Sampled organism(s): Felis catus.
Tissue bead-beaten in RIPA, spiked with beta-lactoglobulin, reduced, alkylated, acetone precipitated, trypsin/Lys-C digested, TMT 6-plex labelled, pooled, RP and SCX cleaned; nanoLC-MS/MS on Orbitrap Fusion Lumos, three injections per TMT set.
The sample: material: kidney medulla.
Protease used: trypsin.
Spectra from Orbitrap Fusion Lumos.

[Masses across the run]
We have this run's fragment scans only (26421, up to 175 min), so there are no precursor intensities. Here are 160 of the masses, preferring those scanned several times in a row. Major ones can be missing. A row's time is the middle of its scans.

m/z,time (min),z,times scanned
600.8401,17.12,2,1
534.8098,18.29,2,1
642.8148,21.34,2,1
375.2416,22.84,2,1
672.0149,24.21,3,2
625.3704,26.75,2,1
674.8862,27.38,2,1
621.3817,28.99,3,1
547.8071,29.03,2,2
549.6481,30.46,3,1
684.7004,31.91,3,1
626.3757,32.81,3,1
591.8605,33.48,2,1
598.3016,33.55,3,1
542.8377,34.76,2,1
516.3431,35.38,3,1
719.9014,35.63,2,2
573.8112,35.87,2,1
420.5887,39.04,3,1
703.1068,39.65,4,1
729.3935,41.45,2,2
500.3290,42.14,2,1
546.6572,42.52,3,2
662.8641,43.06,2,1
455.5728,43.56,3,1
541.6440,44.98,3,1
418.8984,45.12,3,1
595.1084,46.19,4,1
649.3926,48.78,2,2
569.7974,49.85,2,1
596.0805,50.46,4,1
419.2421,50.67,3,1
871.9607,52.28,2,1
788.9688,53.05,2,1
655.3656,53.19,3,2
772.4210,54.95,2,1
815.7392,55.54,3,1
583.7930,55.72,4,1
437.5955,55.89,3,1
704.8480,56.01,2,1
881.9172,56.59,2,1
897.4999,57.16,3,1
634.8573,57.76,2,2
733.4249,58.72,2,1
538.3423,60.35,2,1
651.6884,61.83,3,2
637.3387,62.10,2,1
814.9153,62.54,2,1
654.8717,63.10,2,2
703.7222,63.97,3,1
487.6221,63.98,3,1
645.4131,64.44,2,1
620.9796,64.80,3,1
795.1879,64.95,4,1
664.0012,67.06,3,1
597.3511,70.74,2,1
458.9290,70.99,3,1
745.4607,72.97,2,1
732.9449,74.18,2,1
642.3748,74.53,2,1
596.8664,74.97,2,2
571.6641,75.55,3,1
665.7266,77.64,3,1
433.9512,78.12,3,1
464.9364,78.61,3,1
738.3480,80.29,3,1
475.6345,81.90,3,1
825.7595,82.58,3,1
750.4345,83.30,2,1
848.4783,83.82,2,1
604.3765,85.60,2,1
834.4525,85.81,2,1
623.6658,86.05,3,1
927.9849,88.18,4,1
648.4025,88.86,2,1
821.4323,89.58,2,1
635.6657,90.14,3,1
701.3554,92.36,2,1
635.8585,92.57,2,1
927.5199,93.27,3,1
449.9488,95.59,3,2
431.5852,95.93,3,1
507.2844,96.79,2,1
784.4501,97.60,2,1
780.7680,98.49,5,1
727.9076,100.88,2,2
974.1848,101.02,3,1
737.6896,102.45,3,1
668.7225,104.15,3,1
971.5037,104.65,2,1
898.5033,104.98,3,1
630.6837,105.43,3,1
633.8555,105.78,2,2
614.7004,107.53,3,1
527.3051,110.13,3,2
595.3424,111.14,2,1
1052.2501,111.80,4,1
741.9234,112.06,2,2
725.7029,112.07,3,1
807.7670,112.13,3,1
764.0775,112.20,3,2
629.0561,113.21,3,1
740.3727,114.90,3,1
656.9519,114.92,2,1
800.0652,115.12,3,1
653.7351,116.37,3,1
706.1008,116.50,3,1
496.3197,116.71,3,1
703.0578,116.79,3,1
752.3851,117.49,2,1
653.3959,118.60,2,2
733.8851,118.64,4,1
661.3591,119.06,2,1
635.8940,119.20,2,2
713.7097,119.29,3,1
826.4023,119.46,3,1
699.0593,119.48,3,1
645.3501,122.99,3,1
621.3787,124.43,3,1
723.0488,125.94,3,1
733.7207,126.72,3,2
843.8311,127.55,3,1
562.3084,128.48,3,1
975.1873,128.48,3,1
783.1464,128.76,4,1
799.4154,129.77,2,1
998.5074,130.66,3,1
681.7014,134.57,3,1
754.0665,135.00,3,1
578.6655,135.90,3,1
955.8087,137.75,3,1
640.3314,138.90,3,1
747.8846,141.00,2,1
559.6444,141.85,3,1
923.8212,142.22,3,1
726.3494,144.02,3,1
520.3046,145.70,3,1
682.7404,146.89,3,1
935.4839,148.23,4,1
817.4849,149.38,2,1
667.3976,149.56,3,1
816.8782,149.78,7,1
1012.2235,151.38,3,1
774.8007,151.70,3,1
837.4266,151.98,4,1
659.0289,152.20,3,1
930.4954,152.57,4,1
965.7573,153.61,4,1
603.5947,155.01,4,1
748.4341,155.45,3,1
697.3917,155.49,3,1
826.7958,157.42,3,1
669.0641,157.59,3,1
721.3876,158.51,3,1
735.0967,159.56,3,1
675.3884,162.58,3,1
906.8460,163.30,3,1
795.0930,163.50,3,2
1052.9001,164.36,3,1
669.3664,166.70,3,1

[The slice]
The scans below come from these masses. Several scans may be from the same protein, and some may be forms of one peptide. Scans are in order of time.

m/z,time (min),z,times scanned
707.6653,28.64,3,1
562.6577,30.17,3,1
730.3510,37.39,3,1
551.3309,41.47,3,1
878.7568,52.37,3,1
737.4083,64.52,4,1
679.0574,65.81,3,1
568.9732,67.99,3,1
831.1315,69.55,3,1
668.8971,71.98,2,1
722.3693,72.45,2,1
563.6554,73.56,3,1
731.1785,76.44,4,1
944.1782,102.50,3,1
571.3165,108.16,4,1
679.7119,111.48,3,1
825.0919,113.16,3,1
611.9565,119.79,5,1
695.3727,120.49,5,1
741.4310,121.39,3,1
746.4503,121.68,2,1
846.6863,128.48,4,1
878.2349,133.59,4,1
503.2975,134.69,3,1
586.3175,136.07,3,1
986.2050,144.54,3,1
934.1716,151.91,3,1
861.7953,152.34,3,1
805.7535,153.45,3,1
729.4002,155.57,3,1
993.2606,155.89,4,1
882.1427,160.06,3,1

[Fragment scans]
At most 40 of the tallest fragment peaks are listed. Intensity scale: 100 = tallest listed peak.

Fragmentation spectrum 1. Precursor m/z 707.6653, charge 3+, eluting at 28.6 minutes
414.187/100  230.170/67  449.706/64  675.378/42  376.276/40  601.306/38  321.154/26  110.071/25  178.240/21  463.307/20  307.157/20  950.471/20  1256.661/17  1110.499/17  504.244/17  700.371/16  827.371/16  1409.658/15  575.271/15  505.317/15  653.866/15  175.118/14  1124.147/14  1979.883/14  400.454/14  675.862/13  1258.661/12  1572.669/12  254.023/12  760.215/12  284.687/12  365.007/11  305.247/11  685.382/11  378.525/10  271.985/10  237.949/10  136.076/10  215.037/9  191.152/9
Labelled peaks:
110.07 → imm H
136.08 → imm Y
175.12 → y(1)
230.17 → tag ion
321.15 → b(4) 2+
414.19 → b(6) 2+
449.71 → b(7) 2+
504.24 → b(3)
601.31 → y(6)
700.37 → y(7)
827.37 → b(6)
950.47 → y(9)
1110.50 → y(10)
1409.66 → y(13)
First choice: [+229.1629]-GGC[+57.0215]HADALC[+57.0215]SYVGPGQSR - almost certain, 99%
Source protein: Stabilin 1 (STAB1, A0ABI8A9R0)

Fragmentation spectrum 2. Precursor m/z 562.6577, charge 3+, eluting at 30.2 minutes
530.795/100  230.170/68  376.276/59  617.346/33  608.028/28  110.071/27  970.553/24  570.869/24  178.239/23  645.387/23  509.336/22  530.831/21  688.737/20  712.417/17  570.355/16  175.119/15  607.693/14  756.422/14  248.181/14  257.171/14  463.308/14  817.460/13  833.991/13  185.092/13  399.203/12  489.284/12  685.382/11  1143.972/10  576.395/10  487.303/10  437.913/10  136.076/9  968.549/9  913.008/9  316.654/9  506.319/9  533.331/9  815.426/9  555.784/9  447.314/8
Labelled peaks:
110.07 → imm H
230.17 → tag ion
257.17 → y(2) 2+
376.28 → y(1)
489.28 → b(3)
570.36 → y(3)
617.35 → b(4)
685.38 → y(4)
712.42 → b(5)-H2O
756.42 → y(5)
817.46 → b(6)
First choice: [+229.1629]-TSAQISLADGHK[+229.1629] - almost certain, 99%
Source protein: von Willebrand factor A domain containing 5A (VWA5A, A0ABI7Z450)

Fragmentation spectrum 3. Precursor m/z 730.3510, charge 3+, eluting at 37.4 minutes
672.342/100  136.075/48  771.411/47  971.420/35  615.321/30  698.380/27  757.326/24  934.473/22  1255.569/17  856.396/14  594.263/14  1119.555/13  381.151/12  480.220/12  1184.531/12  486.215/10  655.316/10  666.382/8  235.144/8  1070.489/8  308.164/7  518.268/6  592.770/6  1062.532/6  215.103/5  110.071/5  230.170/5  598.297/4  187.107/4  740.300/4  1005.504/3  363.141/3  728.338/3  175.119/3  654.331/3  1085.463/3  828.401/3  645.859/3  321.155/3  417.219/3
Labelled peaks: nothing assigned
First choice: no reliable match

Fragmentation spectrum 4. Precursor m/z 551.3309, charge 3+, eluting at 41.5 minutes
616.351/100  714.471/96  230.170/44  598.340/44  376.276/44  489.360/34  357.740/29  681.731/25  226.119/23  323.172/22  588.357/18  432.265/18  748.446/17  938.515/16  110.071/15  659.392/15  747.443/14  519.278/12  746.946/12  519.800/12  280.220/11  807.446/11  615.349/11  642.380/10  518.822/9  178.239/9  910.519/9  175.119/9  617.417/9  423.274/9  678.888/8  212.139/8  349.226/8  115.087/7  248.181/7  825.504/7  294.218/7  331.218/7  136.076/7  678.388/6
Labelled peaks:
226.12 → internal-PQ
230.17 → tag ion
323.17 → internal-PPQ
331.22 → b(1)
349.23 → y(4)-NH3 2+
357.74 → y(4) 2+
376.28 → y(1)
432.27 → b(2)
489.36 → y(2)
518.82 → y(7) 2+
588.36 → a(4)
598.34 → b(4)-H2O
616.35 → b(4)
617.42 → y(3)
714.47 → y(4)
825.50 → y(5)-NH3
910.52 → a(7)
938.52 → b(7)
First choice: [+229.1629]-TTPSPPQPQIK[+229.1629] - almost certain, 99%
Source protein: Cordon-bleu ubiquitin-like domain-containing protein (COBLL1, A0ABI7ZK83)

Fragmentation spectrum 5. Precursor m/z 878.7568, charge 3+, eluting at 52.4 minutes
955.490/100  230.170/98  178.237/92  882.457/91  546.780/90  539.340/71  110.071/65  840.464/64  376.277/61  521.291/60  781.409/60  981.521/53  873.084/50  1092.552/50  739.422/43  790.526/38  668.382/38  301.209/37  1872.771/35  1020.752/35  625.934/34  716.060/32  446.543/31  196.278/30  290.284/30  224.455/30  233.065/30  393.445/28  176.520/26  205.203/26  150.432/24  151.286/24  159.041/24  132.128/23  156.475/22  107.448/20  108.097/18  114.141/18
Labelled peaks:
110.07 → imm H
230.17 → tag ion
301.21 → b(1)
376.28 → y(1)
521.29 → b(3)
539.34 → y(2)
546.78 → y(7) 2+
668.38 → y(3)
739.42 → y(4)
781.41 → b(5)
840.46 → y(5)
873.08 → precursor-NH3 3+
882.46 → b(6)
955.49 → y(6)
981.52 → b(7)
1092.55 → y(7)
First choice: [+229.1629]-AYGPYTVTNC[+57.0215]GEHDTAEYK[+229.1629] - almost certain, 99%
Source protein: Tyrosine-protein phosphatase non-receptor type (PTPN6, A0ABI7YN24)

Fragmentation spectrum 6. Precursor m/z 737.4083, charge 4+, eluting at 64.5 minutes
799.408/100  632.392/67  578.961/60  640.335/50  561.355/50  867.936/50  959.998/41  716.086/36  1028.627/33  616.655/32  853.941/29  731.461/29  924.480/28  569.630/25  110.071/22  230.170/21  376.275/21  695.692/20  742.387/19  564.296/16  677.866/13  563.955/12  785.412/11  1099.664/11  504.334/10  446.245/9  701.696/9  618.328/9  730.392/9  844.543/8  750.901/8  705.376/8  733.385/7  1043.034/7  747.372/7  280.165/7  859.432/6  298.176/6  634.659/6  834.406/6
Labelled peaks:
110.07 → imm H
230.17 → tag ion
280.17 → internal-PSL-H2O
298.18 → internal-PSL
376.28 → y(1)
446.25 → b(2)
504.33 → y(2)
561.36 → y(3)
578.96 → b(11) 3+
616.66 → b(12) 3+
618.33 → b(4)
632.39 → y(4)
640.34 → b(13) 3+
677.87 → b(8) 2+
701.70 → b(15) 3+
731.46 → y(5)
733.39 → b(9)-H2O 2+
742.39 → b(9) 2+
747.37 → b(5)
799.41 → b(10) 2+
834.41 → b(6)
844.54 → y(6)
859.43 → b(11)-NH3 2+
867.94 → b(11) 2+
924.48 → b(12) 2+
960.00 → b(13) 2+
1028.63 → y(8)
1043.03 → b(15)-H2O 2+
1099.66 → y(9)
First choice: [+229.1629]-TDTAESYK[+229.1629]ENHLAPSLVAGQK[+229.1629] - almost certain, 99%
Source protein: Cordon-bleu ubiquitin-like domain-containing protein (COBLL1, A0ABI7ZK83)

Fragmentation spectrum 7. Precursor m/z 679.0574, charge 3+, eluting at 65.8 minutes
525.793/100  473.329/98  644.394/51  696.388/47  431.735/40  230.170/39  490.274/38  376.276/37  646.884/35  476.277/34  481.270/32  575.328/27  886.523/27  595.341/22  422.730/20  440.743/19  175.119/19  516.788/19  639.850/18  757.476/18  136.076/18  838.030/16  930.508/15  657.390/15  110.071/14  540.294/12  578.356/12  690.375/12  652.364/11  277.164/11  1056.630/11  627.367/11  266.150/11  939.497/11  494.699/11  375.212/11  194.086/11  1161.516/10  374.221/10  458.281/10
Labelled peaks:
110.07 → imm H
230.17 → tag ion
376.28 → y(1)
431.74 → b(6)-H2O 2+
440.74 → b(6) 2+
458.28 → b(2)
473.33 → y(2)
481.27 → b(7)-H2O 2+
490.27 → b(7) 2+
516.79 → b(8)-H2O 2+
525.79 → b(8) 2+
575.33 → b(9) 2+
578.36 → y(9) 2+
595.34 → b(3)
627.37 → y(4)-NH3
639.85 → b(10) 2+
644.39 → y(4)
696.39 → b(4)
757.48 → y(5)
886.52 → y(6)
1056.63 → y(8)
First choice: [+229.1629]-EVHTPSVAVELGNPK[+229.1629] - almost certain, 99%
Source protein: von Willebrand factor A domain containing 5A (VWA5A, A0ABI7Z450)

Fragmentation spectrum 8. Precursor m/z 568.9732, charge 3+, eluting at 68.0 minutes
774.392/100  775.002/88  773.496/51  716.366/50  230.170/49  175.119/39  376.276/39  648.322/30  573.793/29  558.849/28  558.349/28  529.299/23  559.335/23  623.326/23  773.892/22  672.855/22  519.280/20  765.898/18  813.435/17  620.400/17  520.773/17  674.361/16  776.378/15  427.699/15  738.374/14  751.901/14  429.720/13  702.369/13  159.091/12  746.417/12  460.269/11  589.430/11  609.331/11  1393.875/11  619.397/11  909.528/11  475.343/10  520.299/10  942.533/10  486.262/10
Labelled peaks:
159.09 → imm W
175.12 → y(1)
230.17 → tag ion
460.27 → y(3)
519.28 → b(3)
529.30 → y(8) 2+
559.34 → y(4)
573.79 → b(8) 2+
623.33 → b(9) 2+
648.32 → b(4)
672.86 → y(11) 2+
674.36 → y(5)
716.37 → b(10) 2+
765.90 → b(11) 2+
776.38 → b(5)
813.44 → y(6)-NH3
First choice: [+229.1629]-MSAEQVRDVWVR - almost certain, 99%
Source protein: Secreted phosphoprotein 24 (SPP2, A0ABI8A913)

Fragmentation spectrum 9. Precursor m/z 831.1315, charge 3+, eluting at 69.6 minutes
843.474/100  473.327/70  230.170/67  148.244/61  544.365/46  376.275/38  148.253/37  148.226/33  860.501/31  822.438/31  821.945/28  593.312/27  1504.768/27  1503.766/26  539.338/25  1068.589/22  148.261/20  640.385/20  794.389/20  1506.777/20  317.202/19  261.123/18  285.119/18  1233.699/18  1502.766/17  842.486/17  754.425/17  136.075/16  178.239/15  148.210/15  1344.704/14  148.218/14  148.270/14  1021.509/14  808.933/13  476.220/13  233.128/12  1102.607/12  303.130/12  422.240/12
Labelled peaks:
136.08 → imm Y
230.17 → tag ion
285.12 → b(3)-H2O
303.13 → b(3)
376.28 → y(1)
422.24 → y(6) 2+
473.33 → y(2)
544.37 → y(3)
842.49 → b(6)-H2O
843.47 → y(6)
860.50 → b(6)
1102.61 → b(8)-H2O
1233.70 → b(9)
First choice: SNTISK[+229.1629]PYISNTLPSDAPK[+229.1629] - highly likely, 90%
Source protein: Cordon-bleu ubiquitin-like domain-containing protein (COBLL1, A0ABI7ZK83)

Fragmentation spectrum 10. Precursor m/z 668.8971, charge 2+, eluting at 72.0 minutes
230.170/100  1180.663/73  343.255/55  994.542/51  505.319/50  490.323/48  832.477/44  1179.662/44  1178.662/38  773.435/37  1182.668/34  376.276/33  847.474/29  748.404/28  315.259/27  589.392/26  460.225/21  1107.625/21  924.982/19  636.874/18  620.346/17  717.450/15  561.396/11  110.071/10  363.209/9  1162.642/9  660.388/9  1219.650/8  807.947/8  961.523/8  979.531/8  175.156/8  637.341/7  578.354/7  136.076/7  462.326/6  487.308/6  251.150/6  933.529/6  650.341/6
Labelled peaks:
230.17 → tag ion
315.26 → a(1)
343.26 → b(1)
376.28 → y(1)
462.33 → a(2)
487.31 → y(2)-H2O
490.32 → b(2)
505.32 → y(2)
561.40 → a(3)
589.39 → b(3)
620.35 → y(3)
660.39 → precursor-NH3 2+
717.45 → b(4)
748.40 → y(4)
832.48 → b(5)
847.47 → y(5)
933.53 → a(6)
961.52 → b(6)
994.54 → y(6)
First choice: [+229.1629]-LFVQDEK[+229.1629] - almost certain, 99%
Source protein: Dipeptidyl aminopeptidase III (P3H1, A0ABI8ASH2)

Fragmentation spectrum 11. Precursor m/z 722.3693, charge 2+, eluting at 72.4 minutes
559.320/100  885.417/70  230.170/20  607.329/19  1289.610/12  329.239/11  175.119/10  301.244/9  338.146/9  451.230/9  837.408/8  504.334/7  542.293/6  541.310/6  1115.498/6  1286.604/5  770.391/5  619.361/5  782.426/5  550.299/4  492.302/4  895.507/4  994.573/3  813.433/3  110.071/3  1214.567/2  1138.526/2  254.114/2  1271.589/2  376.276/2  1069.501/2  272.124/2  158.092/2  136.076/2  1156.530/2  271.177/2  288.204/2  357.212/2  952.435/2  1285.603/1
Labelled peaks:
136.08 → imm Y
158.09 → y(1)-NH3
175.12 → y(1)
230.17 → tag ion
254.11 → internal-PSS-H2O
271.18 → y(2)-NH3
272.12 → internal-PSS
288.20 → y(2)
301.24 → a(1)
329.24 → b(1)
492.30 → b(2)
541.31 → y(5)-H2O
542.29 → y(5)-NH3
559.32 → y(5)
607.33 → b(3)
770.39 → b(4)
837.41 → y(7)
885.42 → b(5)
952.44 → y(8)
1069.50 → b(7)
1115.50 → y(9)
1138.53 → b(8)-H2O
1156.53 → b(8)
First choice: [+229.1629]-VYDYDPSSLR - almost certain, 99%
Source protein: Secreted phosphoprotein 24 (SPP2, A0ABI8A913)

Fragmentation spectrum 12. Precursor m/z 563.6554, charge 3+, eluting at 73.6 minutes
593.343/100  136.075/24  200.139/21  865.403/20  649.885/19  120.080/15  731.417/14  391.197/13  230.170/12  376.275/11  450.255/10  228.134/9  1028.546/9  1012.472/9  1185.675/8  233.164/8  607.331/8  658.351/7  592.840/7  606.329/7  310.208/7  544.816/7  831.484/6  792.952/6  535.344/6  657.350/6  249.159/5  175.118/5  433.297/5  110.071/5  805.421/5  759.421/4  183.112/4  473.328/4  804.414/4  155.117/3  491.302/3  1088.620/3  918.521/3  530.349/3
Labelled peaks:
136.08 → imm Y
175.12 → y(1)
200.14 → a(2)
228.13 → b(2)
230.17 → tag ion
310.21 → y(3) 2+
391.20 → b(3)
544.82 → y(8) 2+
593.34 → y(9) 2+
649.89 → y(10) 2+
658.35 → b(6)
731.42 → y(11) 2+
831.48 → y(5)
918.52 → y(6)
1088.62 → y(8)
1185.68 → y(9)
First choice: NLYLPGLSPDK[+229.1629]SR - almost certain, 99%
Source protein: Secreted phosphoprotein 24 (SPP2, A0ABI8A913)

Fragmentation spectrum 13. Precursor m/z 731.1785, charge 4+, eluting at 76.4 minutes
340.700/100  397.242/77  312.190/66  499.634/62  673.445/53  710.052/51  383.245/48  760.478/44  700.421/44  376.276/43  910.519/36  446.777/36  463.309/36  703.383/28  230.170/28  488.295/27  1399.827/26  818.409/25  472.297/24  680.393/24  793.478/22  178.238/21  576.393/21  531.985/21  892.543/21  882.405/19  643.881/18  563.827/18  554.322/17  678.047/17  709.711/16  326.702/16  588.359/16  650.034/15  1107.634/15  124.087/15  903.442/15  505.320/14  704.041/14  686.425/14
Labelled peaks:
230.17 → tag ion
376.28 → y(1)
463.31 → y(2)
499.63 → b(9) 3+
531.99 → b(10) 3+
576.39 → y(3)
643.88 → b(7) 2+
650.03 → b(13) 3+
673.45 → y(4)
700.42 → b(8) 2+
760.48 → y(5)
910.52 → b(12) 2+
1399.83 → b(8)
First choice: [+229.1629]-K[+229.1629]EGEREVIPPPEQTLSPLSK[+229.1629] - almost certain, 99%
Source protein: Cordon-bleu ubiquitin-like domain-containing protein (COBLL1, A0ABI7ZK83)

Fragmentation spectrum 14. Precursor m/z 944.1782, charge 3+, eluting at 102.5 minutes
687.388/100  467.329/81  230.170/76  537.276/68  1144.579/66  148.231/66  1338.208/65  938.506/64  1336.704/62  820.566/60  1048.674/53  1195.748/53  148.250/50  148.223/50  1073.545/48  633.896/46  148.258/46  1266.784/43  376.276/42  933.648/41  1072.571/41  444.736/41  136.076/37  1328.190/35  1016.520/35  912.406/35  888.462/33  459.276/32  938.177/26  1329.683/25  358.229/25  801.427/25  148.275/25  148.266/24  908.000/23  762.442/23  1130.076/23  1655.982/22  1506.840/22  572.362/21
Labelled peaks:
136.08 → imm Y
230.17 → tag ion
358.23 → b(1)
376.28 → y(1)
459.28 → b(2)
467.33 → y(4) 2+
572.36 → b(3)
633.90 → y(7) 2+
687.39 → b(4)
762.44 → y(9) 2+
801.43 → b(5)
820.57 → y(3)
888.46 → b(6)
908.00 → y(12) 2+
933.65 → y(4)
938.18 → precursor-H2O 3+
938.51 → precursor-NH3 3+
1016.52 → b(7)
1048.67 → y(5)
1072.57 → y(15) 2+
1073.55 → b(8)
1130.08 → y(16) 2+
1144.58 → b(9)
1195.75 → y(6)
1266.78 → y(7)
First choice: [+229.1629]-QTIDNSQGAYQEAFDISK[+229.1629]K[+229.1629] - almost certain, 99%
Source protein: 14-3-3 protein theta (YWHAB, A0ABI7VTP6)

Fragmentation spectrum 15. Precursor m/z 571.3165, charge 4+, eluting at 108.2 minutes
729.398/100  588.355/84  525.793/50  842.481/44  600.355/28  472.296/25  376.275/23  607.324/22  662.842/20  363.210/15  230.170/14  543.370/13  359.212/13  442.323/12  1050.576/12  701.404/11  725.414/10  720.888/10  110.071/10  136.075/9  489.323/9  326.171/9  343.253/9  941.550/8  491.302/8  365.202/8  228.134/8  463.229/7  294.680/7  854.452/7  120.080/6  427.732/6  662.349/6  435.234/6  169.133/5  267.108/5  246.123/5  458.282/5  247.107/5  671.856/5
Labelled peaks:
110.07 → imm H
136.08 → imm Y
228.13 → internal-VQ
230.17 → tag ion
267.11 → internal-EH
294.68 → y(3) 2+
326.17 → internal-PVE
359.21 → b(1)
363.21 → y(4) 2+
376.28 → y(1)
427.73 → y(5) 2+
463.23 → internal-PVEH
472.30 → b(2)
491.30 → y(2)
525.79 → y(7) 2+
588.36 → y(3)
600.36 → b(3)
607.32 → y(8) 2+
662.35 → y(9)-H2O 2+
662.84 → y(9)-NH3 2+
701.40 → a(4)
720.89 → y(10) 2+
725.41 → y(4)
729.40 → b(4)
842.48 → b(5)
854.45 → y(5)
941.55 → b(6)
1050.58 → y(7)
First choice: [+229.1629]-ELQELVQYPVEHPDK[+229.1629] - almost certain, 99%
Source protein: Transitional endoplasmic reticulum ATPase (VCP, A0ABI7XLY1)

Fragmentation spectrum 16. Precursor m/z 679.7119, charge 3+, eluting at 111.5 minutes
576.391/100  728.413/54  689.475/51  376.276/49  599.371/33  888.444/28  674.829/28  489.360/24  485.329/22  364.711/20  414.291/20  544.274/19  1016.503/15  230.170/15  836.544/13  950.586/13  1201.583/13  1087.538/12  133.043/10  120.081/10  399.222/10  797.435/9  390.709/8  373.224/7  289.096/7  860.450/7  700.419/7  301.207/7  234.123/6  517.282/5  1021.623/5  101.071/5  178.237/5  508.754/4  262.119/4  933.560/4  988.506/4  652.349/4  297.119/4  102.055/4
Labelled peaks:
101.07 → imm Q
102.06 → imm E
120.08 → imm F
133.04 → imm C(cam)
230.17 → tag ion
234.12 → internal-NF-CO
262.12 → internal-NF
289.10 → internal-C[+57.0215]Q
301.21 → b(1)
376.28 → y(1)
414.29 → b(2)
485.33 → b(3)
489.36 → y(2)
576.39 → y(3)
599.37 → b(4)
689.48 → y(4)
700.42 → a(5)
728.41 → b(5)
836.54 → y(5)
860.45 → y(13)-NH3 2+
888.44 → b(6)
933.56 → y(6)-NH3
950.59 → y(6)
988.51 → a(7)
1016.50 → b(7)
1021.62 → y(7)
1087.54 → b(8)
1201.58 → b(9)
First choice: [+229.1629]-AIANEC[+57.0215]QANFISIK[+229.1629] - almost certain, 99%
Source protein: Transitional endoplasmic reticulum ATPase (VCP, A0ABI7XLY1)

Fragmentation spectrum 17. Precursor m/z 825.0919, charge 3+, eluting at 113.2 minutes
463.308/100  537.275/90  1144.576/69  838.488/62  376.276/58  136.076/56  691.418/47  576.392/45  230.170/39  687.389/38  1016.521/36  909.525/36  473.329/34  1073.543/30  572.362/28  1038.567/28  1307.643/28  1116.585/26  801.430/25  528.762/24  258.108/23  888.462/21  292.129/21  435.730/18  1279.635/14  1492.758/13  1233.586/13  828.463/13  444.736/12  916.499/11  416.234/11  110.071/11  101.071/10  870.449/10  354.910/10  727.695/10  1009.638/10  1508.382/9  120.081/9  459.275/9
Relative to scan 14, the neutral mass is about 357.26 Da lighter. Shared peaks include that scan's b(3), b(4), b(5), b(6), b(7), b(8), b(9) and y(1). Shifted by that mass: scan 14's y(3) to 463.31 (y(2) here), y(4) to 576.39 (y(3) here), y(5) to 691.42 (y(4) here), y(6) to 838.49 (y(5) here), y(7) to 909.53 (y(6) here).
Labelled peaks:
101.07 → imm Q
120.08 → imm F
136.08 → imm Y
230.17 → tag ion
258.11 → internal-QE
292.13 → internal-YQ
376.28 → y(1)
459.28 → b(2)
463.31 → y(2)
572.36 → b(3)
576.39 → y(3)
687.39 → b(4)
691.42 → y(4)
801.43 → b(5)
838.49 → y(5)
870.45 → b(6)-H2O
888.46 → b(6)
909.53 → y(6)
1016.52 → b(7)
1038.57 → y(7)
1073.54 → b(8)
1116.59 → a(9)
1144.58 → b(9)
1307.64 → b(10)
First choice: [+229.1629]-QTIDNSQGAYQEAFDISK[+229.1629] - almost certain, 99%
Source protein: 14-3-3 protein theta (YWHAB, A0ABI7VTP6)

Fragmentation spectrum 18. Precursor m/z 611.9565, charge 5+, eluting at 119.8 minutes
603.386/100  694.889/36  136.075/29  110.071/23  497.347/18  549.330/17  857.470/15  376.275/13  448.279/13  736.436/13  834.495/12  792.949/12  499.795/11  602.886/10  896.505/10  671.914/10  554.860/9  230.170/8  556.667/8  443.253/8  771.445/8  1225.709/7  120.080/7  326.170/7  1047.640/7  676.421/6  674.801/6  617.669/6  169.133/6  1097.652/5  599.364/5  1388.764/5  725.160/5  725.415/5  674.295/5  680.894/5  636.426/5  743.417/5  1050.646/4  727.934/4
Labelled peaks:
110.07 → imm H
120.08 → imm F
136.08 → imm Y
230.17 → tag ion
326.17 → internal-PVE
376.28 → y(1)
443.25 → b(5) 2+
448.28 → y(7) 3+
497.35 → y(4) 2+
499.80 → b(6) 2+
549.33 → b(7) 2+
554.86 → y(5) 2+
556.67 → y(10) 3+
603.39 → y(6) 2+
617.67 → b(13) 3+
636.43 → y(3)
671.91 → y(7) 2+
694.89 → b(9) 2+
736.44 → y(8) 2+
743.42 → b(10) 2+
792.95 → b(11) 2+
834.50 → y(10) 2+
857.47 → b(12) 2+
1097.65 → b(7)
1225.71 → b(8)
1388.76 → b(9)
First choice: [+229.1629]-RELQELVQYPVEHPDK[+229.1629]FLK[+229.1629] - almost certain, 99%
Source protein: Transitional endoplasmic reticulum ATPase (VCP, A0ABI7XLY1)

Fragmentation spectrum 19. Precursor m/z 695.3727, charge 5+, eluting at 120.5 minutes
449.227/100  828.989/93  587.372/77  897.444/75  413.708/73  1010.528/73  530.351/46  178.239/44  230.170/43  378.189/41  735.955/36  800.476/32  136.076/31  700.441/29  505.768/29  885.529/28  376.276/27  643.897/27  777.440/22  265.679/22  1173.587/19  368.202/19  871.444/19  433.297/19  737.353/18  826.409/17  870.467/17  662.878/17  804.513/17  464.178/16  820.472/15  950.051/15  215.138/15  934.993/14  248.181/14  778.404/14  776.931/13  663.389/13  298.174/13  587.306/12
Labelled peaks:
136.08 → imm Y
230.17 → tag ion
265.68 → y(3) 2+
298.17 → b(3) 2+
376.28 → y(1)
378.19 → b(4) 2+
413.71 → b(5) 2+
433.30 → y(2)
449.23 → b(6) 2+
464.18 → internal-YGNE
505.77 → b(7) 2+
530.35 → y(3)
587.31 → b(8) 2+
587.37 → y(4)
643.90 → y(8) 2+
700.44 → y(9) 2+
735.96 → y(10) 2+
737.35 → b(11) 2+
800.48 → y(6)
820.47 → y(12)-NH3 2+
826.41 → b(5)
828.99 → y(12) 2+
885.53 → y(13) 2+
897.44 → b(6)
950.05 → y(14) 2+
1010.53 → b(7)
1173.59 → b(8)
First choice: [+229.1629]-HIDC[+57.0215]AAIYGNETEIGEALK[+229.1629]ENVGPGK[+229.1629] - almost certain, 99%
Source protein: Aldo-keto reductase family 1 member A1 (AKR1A1, A0ABI8A0B5)

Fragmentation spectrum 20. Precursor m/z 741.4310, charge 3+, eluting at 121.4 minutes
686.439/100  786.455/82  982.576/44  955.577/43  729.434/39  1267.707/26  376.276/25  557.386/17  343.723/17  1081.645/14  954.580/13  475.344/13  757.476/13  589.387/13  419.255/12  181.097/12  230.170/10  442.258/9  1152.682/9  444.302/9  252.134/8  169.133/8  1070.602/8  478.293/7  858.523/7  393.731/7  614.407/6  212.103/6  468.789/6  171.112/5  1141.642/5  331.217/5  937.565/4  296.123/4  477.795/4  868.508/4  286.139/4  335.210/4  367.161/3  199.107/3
Labelled peaks:
171.11 → internal-LG
181.10 → internal-PT-H2O
199.11 → internal-PT
212.10 → internal-PN
230.17 → tag ion
286.14 → internal-LGD
331.22 → b(1)
335.21 → y(4)-NH3 2+
343.72 → y(4) 2+
376.28 → y(1)
444.30 → b(2)
475.34 → y(2)
478.29 → y(7) 2+
557.39 → b(3)
589.39 → y(3)
614.41 → b(4)
686.44 → y(4)
729.43 → b(5)
757.48 → y(5)
786.46 → b(6)
858.52 → y(6)
937.57 → y(7)-H2O
954.58 → a(8)
955.58 → y(7)
982.58 → b(8)
1070.60 → y(8)
1081.65 → b(9)
1141.64 → y(9)
1152.68 → b(10)
1267.71 → b(11)
First choice: [+229.1629]-TLLGDGPVVADPTAPNVK[+229.1629] - almost certain, 99%
Source protein: Rho GDP dissociation inhibitor beta (ARHGDIB, A0ABI7ZW65)

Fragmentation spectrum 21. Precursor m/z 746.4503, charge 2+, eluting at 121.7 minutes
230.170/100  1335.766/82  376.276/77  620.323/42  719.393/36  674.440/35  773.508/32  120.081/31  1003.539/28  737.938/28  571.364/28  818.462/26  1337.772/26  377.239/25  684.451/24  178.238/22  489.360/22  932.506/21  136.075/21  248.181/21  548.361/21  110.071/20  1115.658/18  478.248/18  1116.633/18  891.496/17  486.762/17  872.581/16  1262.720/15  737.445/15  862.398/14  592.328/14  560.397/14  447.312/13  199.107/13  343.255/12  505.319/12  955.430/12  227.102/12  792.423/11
Labelled peaks:
120.08 → imm F
230.17 → tag ion
376.28 → y(1)
377.24 → b(1)
489.36 → y(2)
560.40 → y(3)
592.33 → a(3)
620.32 → b(3)
674.44 → y(4)
719.39 → b(4)
737.45 → precursor-H2O 2+
737.94 → precursor-NH3 2+
773.51 → y(5)
818.46 → b(5)
872.58 → y(6)
932.51 → b(6)
1003.54 → b(7)
1115.66 → y(8)
1116.63 → b(8)
First choice: [+229.1629]-FNEVVNALK[+229.1629] - almost certain, 99%
Source protein: Unconventional myosin-VI (MYO6, A0ABI7XDY8)

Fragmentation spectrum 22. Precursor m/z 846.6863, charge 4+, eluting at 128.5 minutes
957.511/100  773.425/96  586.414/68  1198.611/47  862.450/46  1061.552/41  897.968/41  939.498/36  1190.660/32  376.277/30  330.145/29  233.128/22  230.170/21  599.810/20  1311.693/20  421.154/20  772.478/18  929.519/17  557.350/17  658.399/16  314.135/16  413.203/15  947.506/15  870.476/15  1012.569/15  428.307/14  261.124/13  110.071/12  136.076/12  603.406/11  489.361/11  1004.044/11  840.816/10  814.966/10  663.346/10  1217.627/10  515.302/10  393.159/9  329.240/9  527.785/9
Labelled peaks:
110.07 → imm H
136.08 → imm Y
230.17 → tag ion
233.13 → internal-PY-CO
261.12 → internal-PY
314.14 → internal-TDP
329.24 → b(1)
376.28 → y(1)
413.20 → internal-PDTV
421.15 → internal-PYC[+57.0215]
428.31 → b(2)
489.36 → y(2)
557.35 → b(3)
586.41 → y(3)
599.81 → y(8) 2+
658.40 → b(4)
663.35 → internal-PDTVIH
772.48 → y(5)
773.43 → b(5)
862.45 → y(13) 2+
870.48 → b(6)
897.97 → y(14) 2+
929.52 → a(7)
939.50 → b(7)-H2O
947.51 → y(15) 2+
957.51 → b(7)
1004.04 → y(16) 2+
1061.55 → y(7)
1198.61 → y(8)
1217.63 → b(9)
1311.69 → y(9)
First choice: [+229.1629]-VVETDPSPYC[+57.0215]IVAPDTVIHC[+57.0215]EGEPIK[+229.1629] - almost certain, 99%
Source protein: Transitional endoplasmic reticulum ATPase (VCP, A0ABI7XLY1)

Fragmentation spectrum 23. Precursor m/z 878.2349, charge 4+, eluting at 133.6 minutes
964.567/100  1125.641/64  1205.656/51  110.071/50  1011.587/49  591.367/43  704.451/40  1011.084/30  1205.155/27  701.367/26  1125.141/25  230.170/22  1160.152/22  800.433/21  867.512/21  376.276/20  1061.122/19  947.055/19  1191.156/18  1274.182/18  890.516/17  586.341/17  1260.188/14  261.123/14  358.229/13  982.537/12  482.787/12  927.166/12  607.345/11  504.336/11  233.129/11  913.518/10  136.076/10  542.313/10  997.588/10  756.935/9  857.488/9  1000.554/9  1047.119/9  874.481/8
Labelled peaks:
110.07 → imm H
136.08 → imm Y
230.17 → tag ion
233.13 → internal-PY-CO
261.12 → internal-PY
358.23 → b(1)
376.28 → y(1)
482.79 → y(6) 2+
504.34 → y(2)
542.31 → y(7)-H2O 2+
586.34 → b(3)
591.37 → y(3)
701.37 → b(4)
704.45 → y(4)
756.94 → b(12) 2+
800.43 → b(5)
867.51 → y(5)
890.52 → b(15) 2+
913.52 → b(6)
947.06 → b(16) 2+
964.57 → y(6)
982.54 → b(7)-H2O
1000.55 → b(7)
1011.08 → b(17) 2+
1011.59 → b(17) 2+ iso1
1125.14 → b(19) 2+
1125.64 → b(19) 2+ iso1
1205.16 → b(20) 2+
1205.66 → b(20) 2+ iso1
First choice: [+229.1629]-QIDDVLSVASVRPAVLQVEC[+57.0215]HPYLSQK[+229.1629] - almost certain, 99%
Source protein: Aldo-keto reductase family 1 member A1 (AKR1A1, A0ABI8A0B5)

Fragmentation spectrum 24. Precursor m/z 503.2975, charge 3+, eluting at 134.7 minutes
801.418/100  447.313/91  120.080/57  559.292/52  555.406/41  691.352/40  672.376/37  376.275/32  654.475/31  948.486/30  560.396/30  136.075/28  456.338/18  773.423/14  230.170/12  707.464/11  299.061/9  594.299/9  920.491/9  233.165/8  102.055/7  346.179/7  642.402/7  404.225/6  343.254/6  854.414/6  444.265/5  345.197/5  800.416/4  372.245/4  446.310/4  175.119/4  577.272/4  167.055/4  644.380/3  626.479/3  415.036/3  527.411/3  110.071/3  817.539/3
Labelled peaks:
102.06 → imm E
120.08 → imm F
230.17 → tag ion
345.20 → b(1)
376.28 → y(1)
444.27 → b(2)
447.31 → y(2)
559.29 → b(3)
560.40 → y(3)
644.38 → a(4)
672.38 → b(4)
707.46 → y(4)
773.42 → a(5)
801.42 → b(5)
920.49 → a(6)
948.49 → b(6)
First choice: [+229.1629]-DVDLEFLAK[+229.1629] - almost certain, 99%
Source protein: Transitional endoplasmic reticulum ATPase (VCP, A0ABI7XLY1)

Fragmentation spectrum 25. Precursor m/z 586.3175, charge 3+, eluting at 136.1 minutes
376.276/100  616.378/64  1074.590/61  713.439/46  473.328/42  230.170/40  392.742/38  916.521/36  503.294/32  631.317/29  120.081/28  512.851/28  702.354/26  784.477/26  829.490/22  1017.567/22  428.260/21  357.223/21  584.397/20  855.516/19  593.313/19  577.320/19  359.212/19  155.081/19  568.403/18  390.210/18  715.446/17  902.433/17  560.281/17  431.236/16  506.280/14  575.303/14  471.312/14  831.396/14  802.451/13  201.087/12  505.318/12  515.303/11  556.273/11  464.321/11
Labelled peaks:
230.17 → tag ion
431.24 → y(5)
471.31 → b(3)
560.28 → y(6)
584.40 → b(4)
631.32 → y(7)
702.35 → y(8)
713.44 → b(5)
784.48 → b(6)
831.40 → y(9)
855.52 → b(7)
902.43 → y(10)
First choice: [+229.1629]-VAALEAAAEAAEAAGGR - almost certain, 99%
Source protein: Multimerin 2 (MMRN2, A0ABI7WMI4)

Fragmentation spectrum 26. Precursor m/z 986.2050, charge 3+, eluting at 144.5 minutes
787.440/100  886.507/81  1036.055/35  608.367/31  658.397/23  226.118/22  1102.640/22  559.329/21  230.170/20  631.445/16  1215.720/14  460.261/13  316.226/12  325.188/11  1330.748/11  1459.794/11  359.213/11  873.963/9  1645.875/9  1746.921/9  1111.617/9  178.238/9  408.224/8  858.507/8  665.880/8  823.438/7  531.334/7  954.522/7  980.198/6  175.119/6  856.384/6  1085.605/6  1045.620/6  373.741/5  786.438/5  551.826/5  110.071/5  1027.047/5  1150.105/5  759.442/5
Labelled peaks:
175.12 → y(1)
226.12 → internal-PQ
230.17 → tag ion
316.23 → y(3) 2+
325.19 → internal-VPQ
359.21 → b(1)
373.74 → y(4) 2+
460.26 → b(2)
531.33 → a(3)
551.83 → y(8) 2+
559.33 → b(3)
608.37 → y(9) 2+
631.45 → y(3)
658.40 → b(4)
665.88 → y(10) 2+
759.44 → a(5)
787.44 → b(5)
823.44 → y(12) 2+
858.51 → a(6)
873.96 → y(13) 2+
886.51 → b(6)
980.20 → precursor-H2O 3+
1027.05 → y(16)-H2O 2+
1036.06 → y(16) 2+
1045.62 → y(7)
1102.64 → y(8)
1111.62 → b(8)
1150.11 → y(18) 2+
1215.72 → y(9)
1330.75 → y(10)
1459.79 → y(11)
1645.88 → y(12)
1746.92 → y(13)
First choice: [+229.1629]-ETVVEVPQVTWEDIGGLEDVK[+229.1629]R - almost certain, 99%
Source protein: Transitional endoplasmic reticulum ATPase (VCP, A0ABI7XLY1)

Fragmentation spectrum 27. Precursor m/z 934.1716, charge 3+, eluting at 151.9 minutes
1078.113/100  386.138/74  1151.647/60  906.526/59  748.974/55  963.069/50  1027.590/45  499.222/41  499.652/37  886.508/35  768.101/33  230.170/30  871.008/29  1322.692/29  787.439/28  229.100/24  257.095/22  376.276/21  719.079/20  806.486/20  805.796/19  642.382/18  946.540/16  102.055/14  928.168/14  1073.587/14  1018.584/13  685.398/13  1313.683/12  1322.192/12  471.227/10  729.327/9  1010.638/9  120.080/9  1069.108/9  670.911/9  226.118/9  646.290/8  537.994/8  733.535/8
Against scan 26, this peptide measures about 156.10 Da lighter. Shared peaks include that scan's b(5) and b(6). Moved by the same mass: scan 26's y(8) to 946.54 (y(7) here).
Labelled peaks:
102.06 → imm E
230.17 → tag ion
376.28 → y(1)
787.44 → b(5)
886.51 → b(6)
928.17 → precursor-H2O 3+
946.54 → y(7)
First choice: [+229.1629]-ETVVEVPQVTWEDIGGLEDVK[+229.1629] - about even, 60%
Source protein: Transitional endoplasmic reticulum ATPase (VCP, A0ABI7XLY1), if the peptide is right

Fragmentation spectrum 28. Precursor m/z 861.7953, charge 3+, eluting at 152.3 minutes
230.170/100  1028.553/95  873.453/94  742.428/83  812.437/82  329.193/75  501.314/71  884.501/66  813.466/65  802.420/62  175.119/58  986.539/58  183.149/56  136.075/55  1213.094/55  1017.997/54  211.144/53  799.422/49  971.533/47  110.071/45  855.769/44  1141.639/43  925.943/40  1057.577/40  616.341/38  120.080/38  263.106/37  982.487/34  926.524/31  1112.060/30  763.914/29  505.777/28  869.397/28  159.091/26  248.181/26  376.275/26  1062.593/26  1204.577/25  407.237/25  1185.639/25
Labelled peaks:
159.09 → imm W
175.12 → y(1)
230.17 → tag ion
501.31 → y(5)
616.34 → y(6)
742.43 → b(5)
802.42 → y(7)
813.47 → b(6)
873.45 → y(8)
884.50 → b(7)
971.53 → b(8)
986.54 → y(9)
1028.55 → b(9)
1057.58 → y(10)
1141.64 → b(10)
1185.64 → y(11)
First choice: [+229.1629]-VGLQDAASGLQEQALAWDALAAR - almost certain, 99%
Source protein: Multimerin 2 (MMRN2, A0ABI7WMI4)

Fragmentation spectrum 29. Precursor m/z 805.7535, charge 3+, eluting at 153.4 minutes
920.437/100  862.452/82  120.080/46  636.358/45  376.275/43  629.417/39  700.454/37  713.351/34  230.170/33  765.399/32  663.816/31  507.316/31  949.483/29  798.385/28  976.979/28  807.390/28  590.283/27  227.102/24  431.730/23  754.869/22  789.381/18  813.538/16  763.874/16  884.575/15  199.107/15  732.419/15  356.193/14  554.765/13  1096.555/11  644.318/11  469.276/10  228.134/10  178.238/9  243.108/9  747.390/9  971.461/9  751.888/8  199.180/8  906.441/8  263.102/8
Labelled peaks:
120.08 → imm F
199.18 → a(2)
230.17 → tag ion
356.19 → internal-LQN
376.28 → y(1)
431.73 → y(5) 2+
469.28 → b(4)
507.32 → y(2)
636.36 → y(3)
747.39 → y(4)-H2O
765.40 → y(4)
862.45 → y(5)
949.48 → y(6)
1096.56 → y(7)
First choice: ILQNIQVFDFTFSPEEMK[+229.1629] - highly likely, 90%
Source protein: Aldo-keto reductase family 1 member A1 (AKR1A1, A0ABI8A0B5)

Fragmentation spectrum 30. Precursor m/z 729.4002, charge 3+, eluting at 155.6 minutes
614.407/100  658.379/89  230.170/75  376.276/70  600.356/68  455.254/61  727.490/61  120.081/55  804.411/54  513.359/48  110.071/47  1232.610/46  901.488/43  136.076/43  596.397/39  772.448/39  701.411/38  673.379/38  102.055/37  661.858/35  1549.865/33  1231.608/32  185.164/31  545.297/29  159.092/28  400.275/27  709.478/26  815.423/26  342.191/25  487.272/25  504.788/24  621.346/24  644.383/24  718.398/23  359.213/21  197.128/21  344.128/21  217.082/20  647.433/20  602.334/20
Labelled peaks:
102.06 → imm E
159.09 → imm W
230.17 → tag ion
344.13 → internal-PMD
400.28 → b(2)
513.36 → b(3)
596.40 → b(4)-H2O
602.33 → y(4)
614.41 → b(4)
673.38 → y(5)
709.48 → b(5)-H2O
727.49 → b(5)
772.45 → y(6)
901.49 → y(7)
1231.61 → y(10)
1232.61 → y(10) iso1
First choice: [+229.1629]-GLLTIPMDNTEVAQWLR - almost certain, 99%
Source protein: SEC7 domain-containing protein (GBF1, A0ABI7X8I3)

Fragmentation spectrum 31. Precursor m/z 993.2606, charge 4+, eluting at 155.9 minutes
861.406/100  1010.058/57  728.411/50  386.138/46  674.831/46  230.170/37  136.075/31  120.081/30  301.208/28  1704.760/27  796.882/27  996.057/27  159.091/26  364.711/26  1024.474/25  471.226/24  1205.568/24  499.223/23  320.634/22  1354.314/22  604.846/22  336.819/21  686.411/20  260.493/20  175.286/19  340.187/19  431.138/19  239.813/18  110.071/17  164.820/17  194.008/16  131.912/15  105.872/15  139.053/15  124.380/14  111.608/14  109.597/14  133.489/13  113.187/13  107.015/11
Labelled peaks:
120.08 → imm F
159.09 → imm W
230.17 → tag ion
301.21 → b(1)
340.19 → internal-PEL
728.41 → b(5)
861.41 → y(8)
1010.06 → b(14) 2+
First choice: [+229.1629]-AIANEC[+57.0215]QANFISIK[+229.1629]GPELLTM[+15.9949]WFGESEANVR - about even, 60%
Source protein: Transitional endoplasmic reticulum ATPase (VCP, A0ABI7XLY1), if the peptide is right

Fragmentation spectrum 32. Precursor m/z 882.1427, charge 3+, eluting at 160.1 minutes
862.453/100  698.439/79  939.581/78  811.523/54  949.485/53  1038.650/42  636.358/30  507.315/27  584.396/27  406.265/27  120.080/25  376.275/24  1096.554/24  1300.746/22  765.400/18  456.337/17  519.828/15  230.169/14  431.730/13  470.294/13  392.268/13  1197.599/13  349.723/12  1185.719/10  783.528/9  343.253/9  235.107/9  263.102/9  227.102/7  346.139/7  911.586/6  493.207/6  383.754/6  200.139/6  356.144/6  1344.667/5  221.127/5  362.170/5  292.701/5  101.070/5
Compared with scan 29, the neutral mass is about 229.17 Da heavier. The peaks in common include that scan's y(1), y(2), y(3), y(4), y(5), y(5) 2+, y(6) and y(7). Moved by the same mass: that scan's b(4) to 698.44.
Labelled peaks:
101.07 → imm Q
120.08 → imm F
227.10 → internal-PE
230.17 → tag ion
235.11 → internal-FS
263.10 → internal-FD
343.25 → b(1)
356.14 → internal-PEE
362.17 → internal-VFD
376.28 → y(1)
431.73 → y(5) 2+
456.34 → b(2)
507.32 → y(2)
584.40 → b(3)
636.36 → y(3)
698.44 → b(4)
765.40 → y(4)
783.53 → a(5)
811.52 → b(5)
862.45 → y(5)
911.59 → a(6)
939.58 → b(6)
949.49 → y(6)
1038.65 → b(7)
1096.55 → y(7)
1185.72 → b(8)
1197.60 → y(8)
1300.75 → b(9)
1344.67 → y(9)
First choice: [+229.1629]-ILQNIQVFDFTFSPEEMK[+229.1629] - almost certain, 99%
Source protein: Aldo-keto reductase family 1 member A1 (AKR1A1, A0ABI8A0B5)

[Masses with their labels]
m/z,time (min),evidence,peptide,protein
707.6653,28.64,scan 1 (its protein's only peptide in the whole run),[+229.1629]-GGC[+57.0215]HADALC[+57.0215]SYVGPGQSR,STAB1 (rests on one peptide)
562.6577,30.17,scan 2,[+229.1629]-TSAQISLADGHK[+229.1629],VWA5A
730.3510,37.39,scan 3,unknown,-
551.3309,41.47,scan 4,[+229.1629]-TTPSPPQPQIK[+229.1629],COBLL1
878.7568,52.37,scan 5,[+229.1629]-AYGPYTVTNC[+57.0215]GEHDTAEYK[+229.1629],PTPN6
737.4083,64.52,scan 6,[+229.1629]-TDTAESYK[+229.1629]ENHLAPSLVAGQK[+229.1629],COBLL1
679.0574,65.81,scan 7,[+229.1629]-EVHTPSVAVELGNPK[+229.1629],VWA5A
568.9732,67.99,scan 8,[+229.1629]-MSAEQVRDVWVR,SPP2
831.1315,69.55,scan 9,SNTISK[+229.1629]PYISNTLPSDAPK[+229.1629],COBLL1
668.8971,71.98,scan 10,[+229.1629]-LFVQDEK[+229.1629],P3H1
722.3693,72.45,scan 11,[+229.1629]-VYDYDPSSLR,SPP2
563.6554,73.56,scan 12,NLYLPGLSPDK[+229.1629]SR,SPP2
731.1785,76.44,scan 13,[+229.1629]-K[+229.1629]EGEREVIPPPEQTLSPLSK[+229.1629],COBLL1
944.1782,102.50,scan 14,[+229.1629]-QTIDNSQGAYQEAFDISK[+229.1629]K[+229.1629],YWHAB
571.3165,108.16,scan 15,[+229.1629]-ELQELVQYPVEHPDK[+229.1629],VCP
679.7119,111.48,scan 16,[+229.1629]-AIANEC[+57.0215]QANFISIK[+229.1629],VCP
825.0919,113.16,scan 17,[+229.1629]-QTIDNSQGAYQEAFDISK[+229.1629],YWHAB
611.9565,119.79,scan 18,[+229.1629]-RELQELVQYPVEHPDK[+229.1629]FLK[+229.1629],VCP
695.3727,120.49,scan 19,[+229.1629]-HIDC[+57.0215]AAIYGNETEIGEALK[+229.1629]ENVGPGK[+229.1629],AKR1A1
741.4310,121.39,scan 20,[+229.1629]-TLLGDGPVVADPTAPNVK[+229.1629],ARHGDIB
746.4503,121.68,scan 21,[+229.1629]-FNEVVNALK[+229.1629],MYO6
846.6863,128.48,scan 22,[+229.1629]-VVETDPSPYC[+57.0215]IVAPDTVIHC[+57.0215]EGEPIK[+229.1629],VCP
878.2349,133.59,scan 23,[+229.1629]-QIDDVLSVASVRPAVLQVEC[+57.0215]HPYLSQK[+229.1629],AKR1A1
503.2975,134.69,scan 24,[+229.1629]-DVDLEFLAK[+229.1629],VCP
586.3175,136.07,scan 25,[+229.1629]-VAALEAAAEAAEAAGGR,MMRN2
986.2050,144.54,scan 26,[+229.1629]-ETVVEVPQVTWEDIGGLEDVK[+229.1629]R,VCP
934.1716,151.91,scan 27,[+229.1629]-ETVVEVPQVTWEDIGGLEDVK[+229.1629] (uncertain),"VCP, if the peptide is right"
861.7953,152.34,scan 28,[+229.1629]-VGLQDAASGLQEQALAWDALAAR,MMRN2
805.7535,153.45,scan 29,ILQNIQVFDFTFSPEEMK[+229.1629],AKR1A1
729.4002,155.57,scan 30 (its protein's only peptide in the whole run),[+229.1629]-GLLTIPMDNTEVAQWLR,GBF1 (rests on one peptide)
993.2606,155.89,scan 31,[+229.1629]-AIANEC[+57.0215]QANFISIK[+229.1629]GPELLTM[+15.9949]WFGESEANVR (uncertain),"VCP, if the peptide is right"
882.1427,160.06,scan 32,[+229.1629]-ILQNIQVFDFTFSPEEMK[+229.1629],AKR1A1

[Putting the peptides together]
- Scans 2 and 7: 2 peptides of von Willebrand factor A domain containing 5A (VWA5A, A0ABI7Z450). These scans cover residues 212-223 and 236-250 of its 790 residues.
- Scans 4, 6, 9 and 13: 4 peptides of Cordon-bleu ubiquitin-like domain-containing protein (COBLL1, A0ABI7ZK83). These scans cover residues 362-380, 699-719 and 1032-1062 of its 1258 residues.
- Scans 8, 11 and 12: 3 peptides of Secreted phosphoprotein 24 (SPP2, A0ABI8A913). These scans cover residues 66-75, 156-167 and 195-207 of its 243 residues.
- Scans 14 and 17: 2 peptides of 14-3-3 protein theta (YWHAB, A0ABI7VTP6). These scans cover residues 173-191 of its 278 residues.
- Scans 15, 16, 18, 22, 24 and 26: 6 peptides of Transitional endoplasmic reticulum ATPase (VCP, A0ABI7XLY1). These scans cover residues 165-190, 466-505, 530-543 and 662-670 of its 726 residues. Scans 27 and 31 may belong here too.
- Scans 19, 23, 29 and 32: 3 peptides of Aldo-keto reductase family 1 member A1 (AKR1A1, A0ABI8A0B5). These scans cover residues 43-68, 168-194 and 270-287 of its 325 residues.
- Scans 25 and 28: 2 peptides of Multimerin 2 (MMRN2, A0ABI7WMI4). These scans cover residues 624-663 of its 921 residues.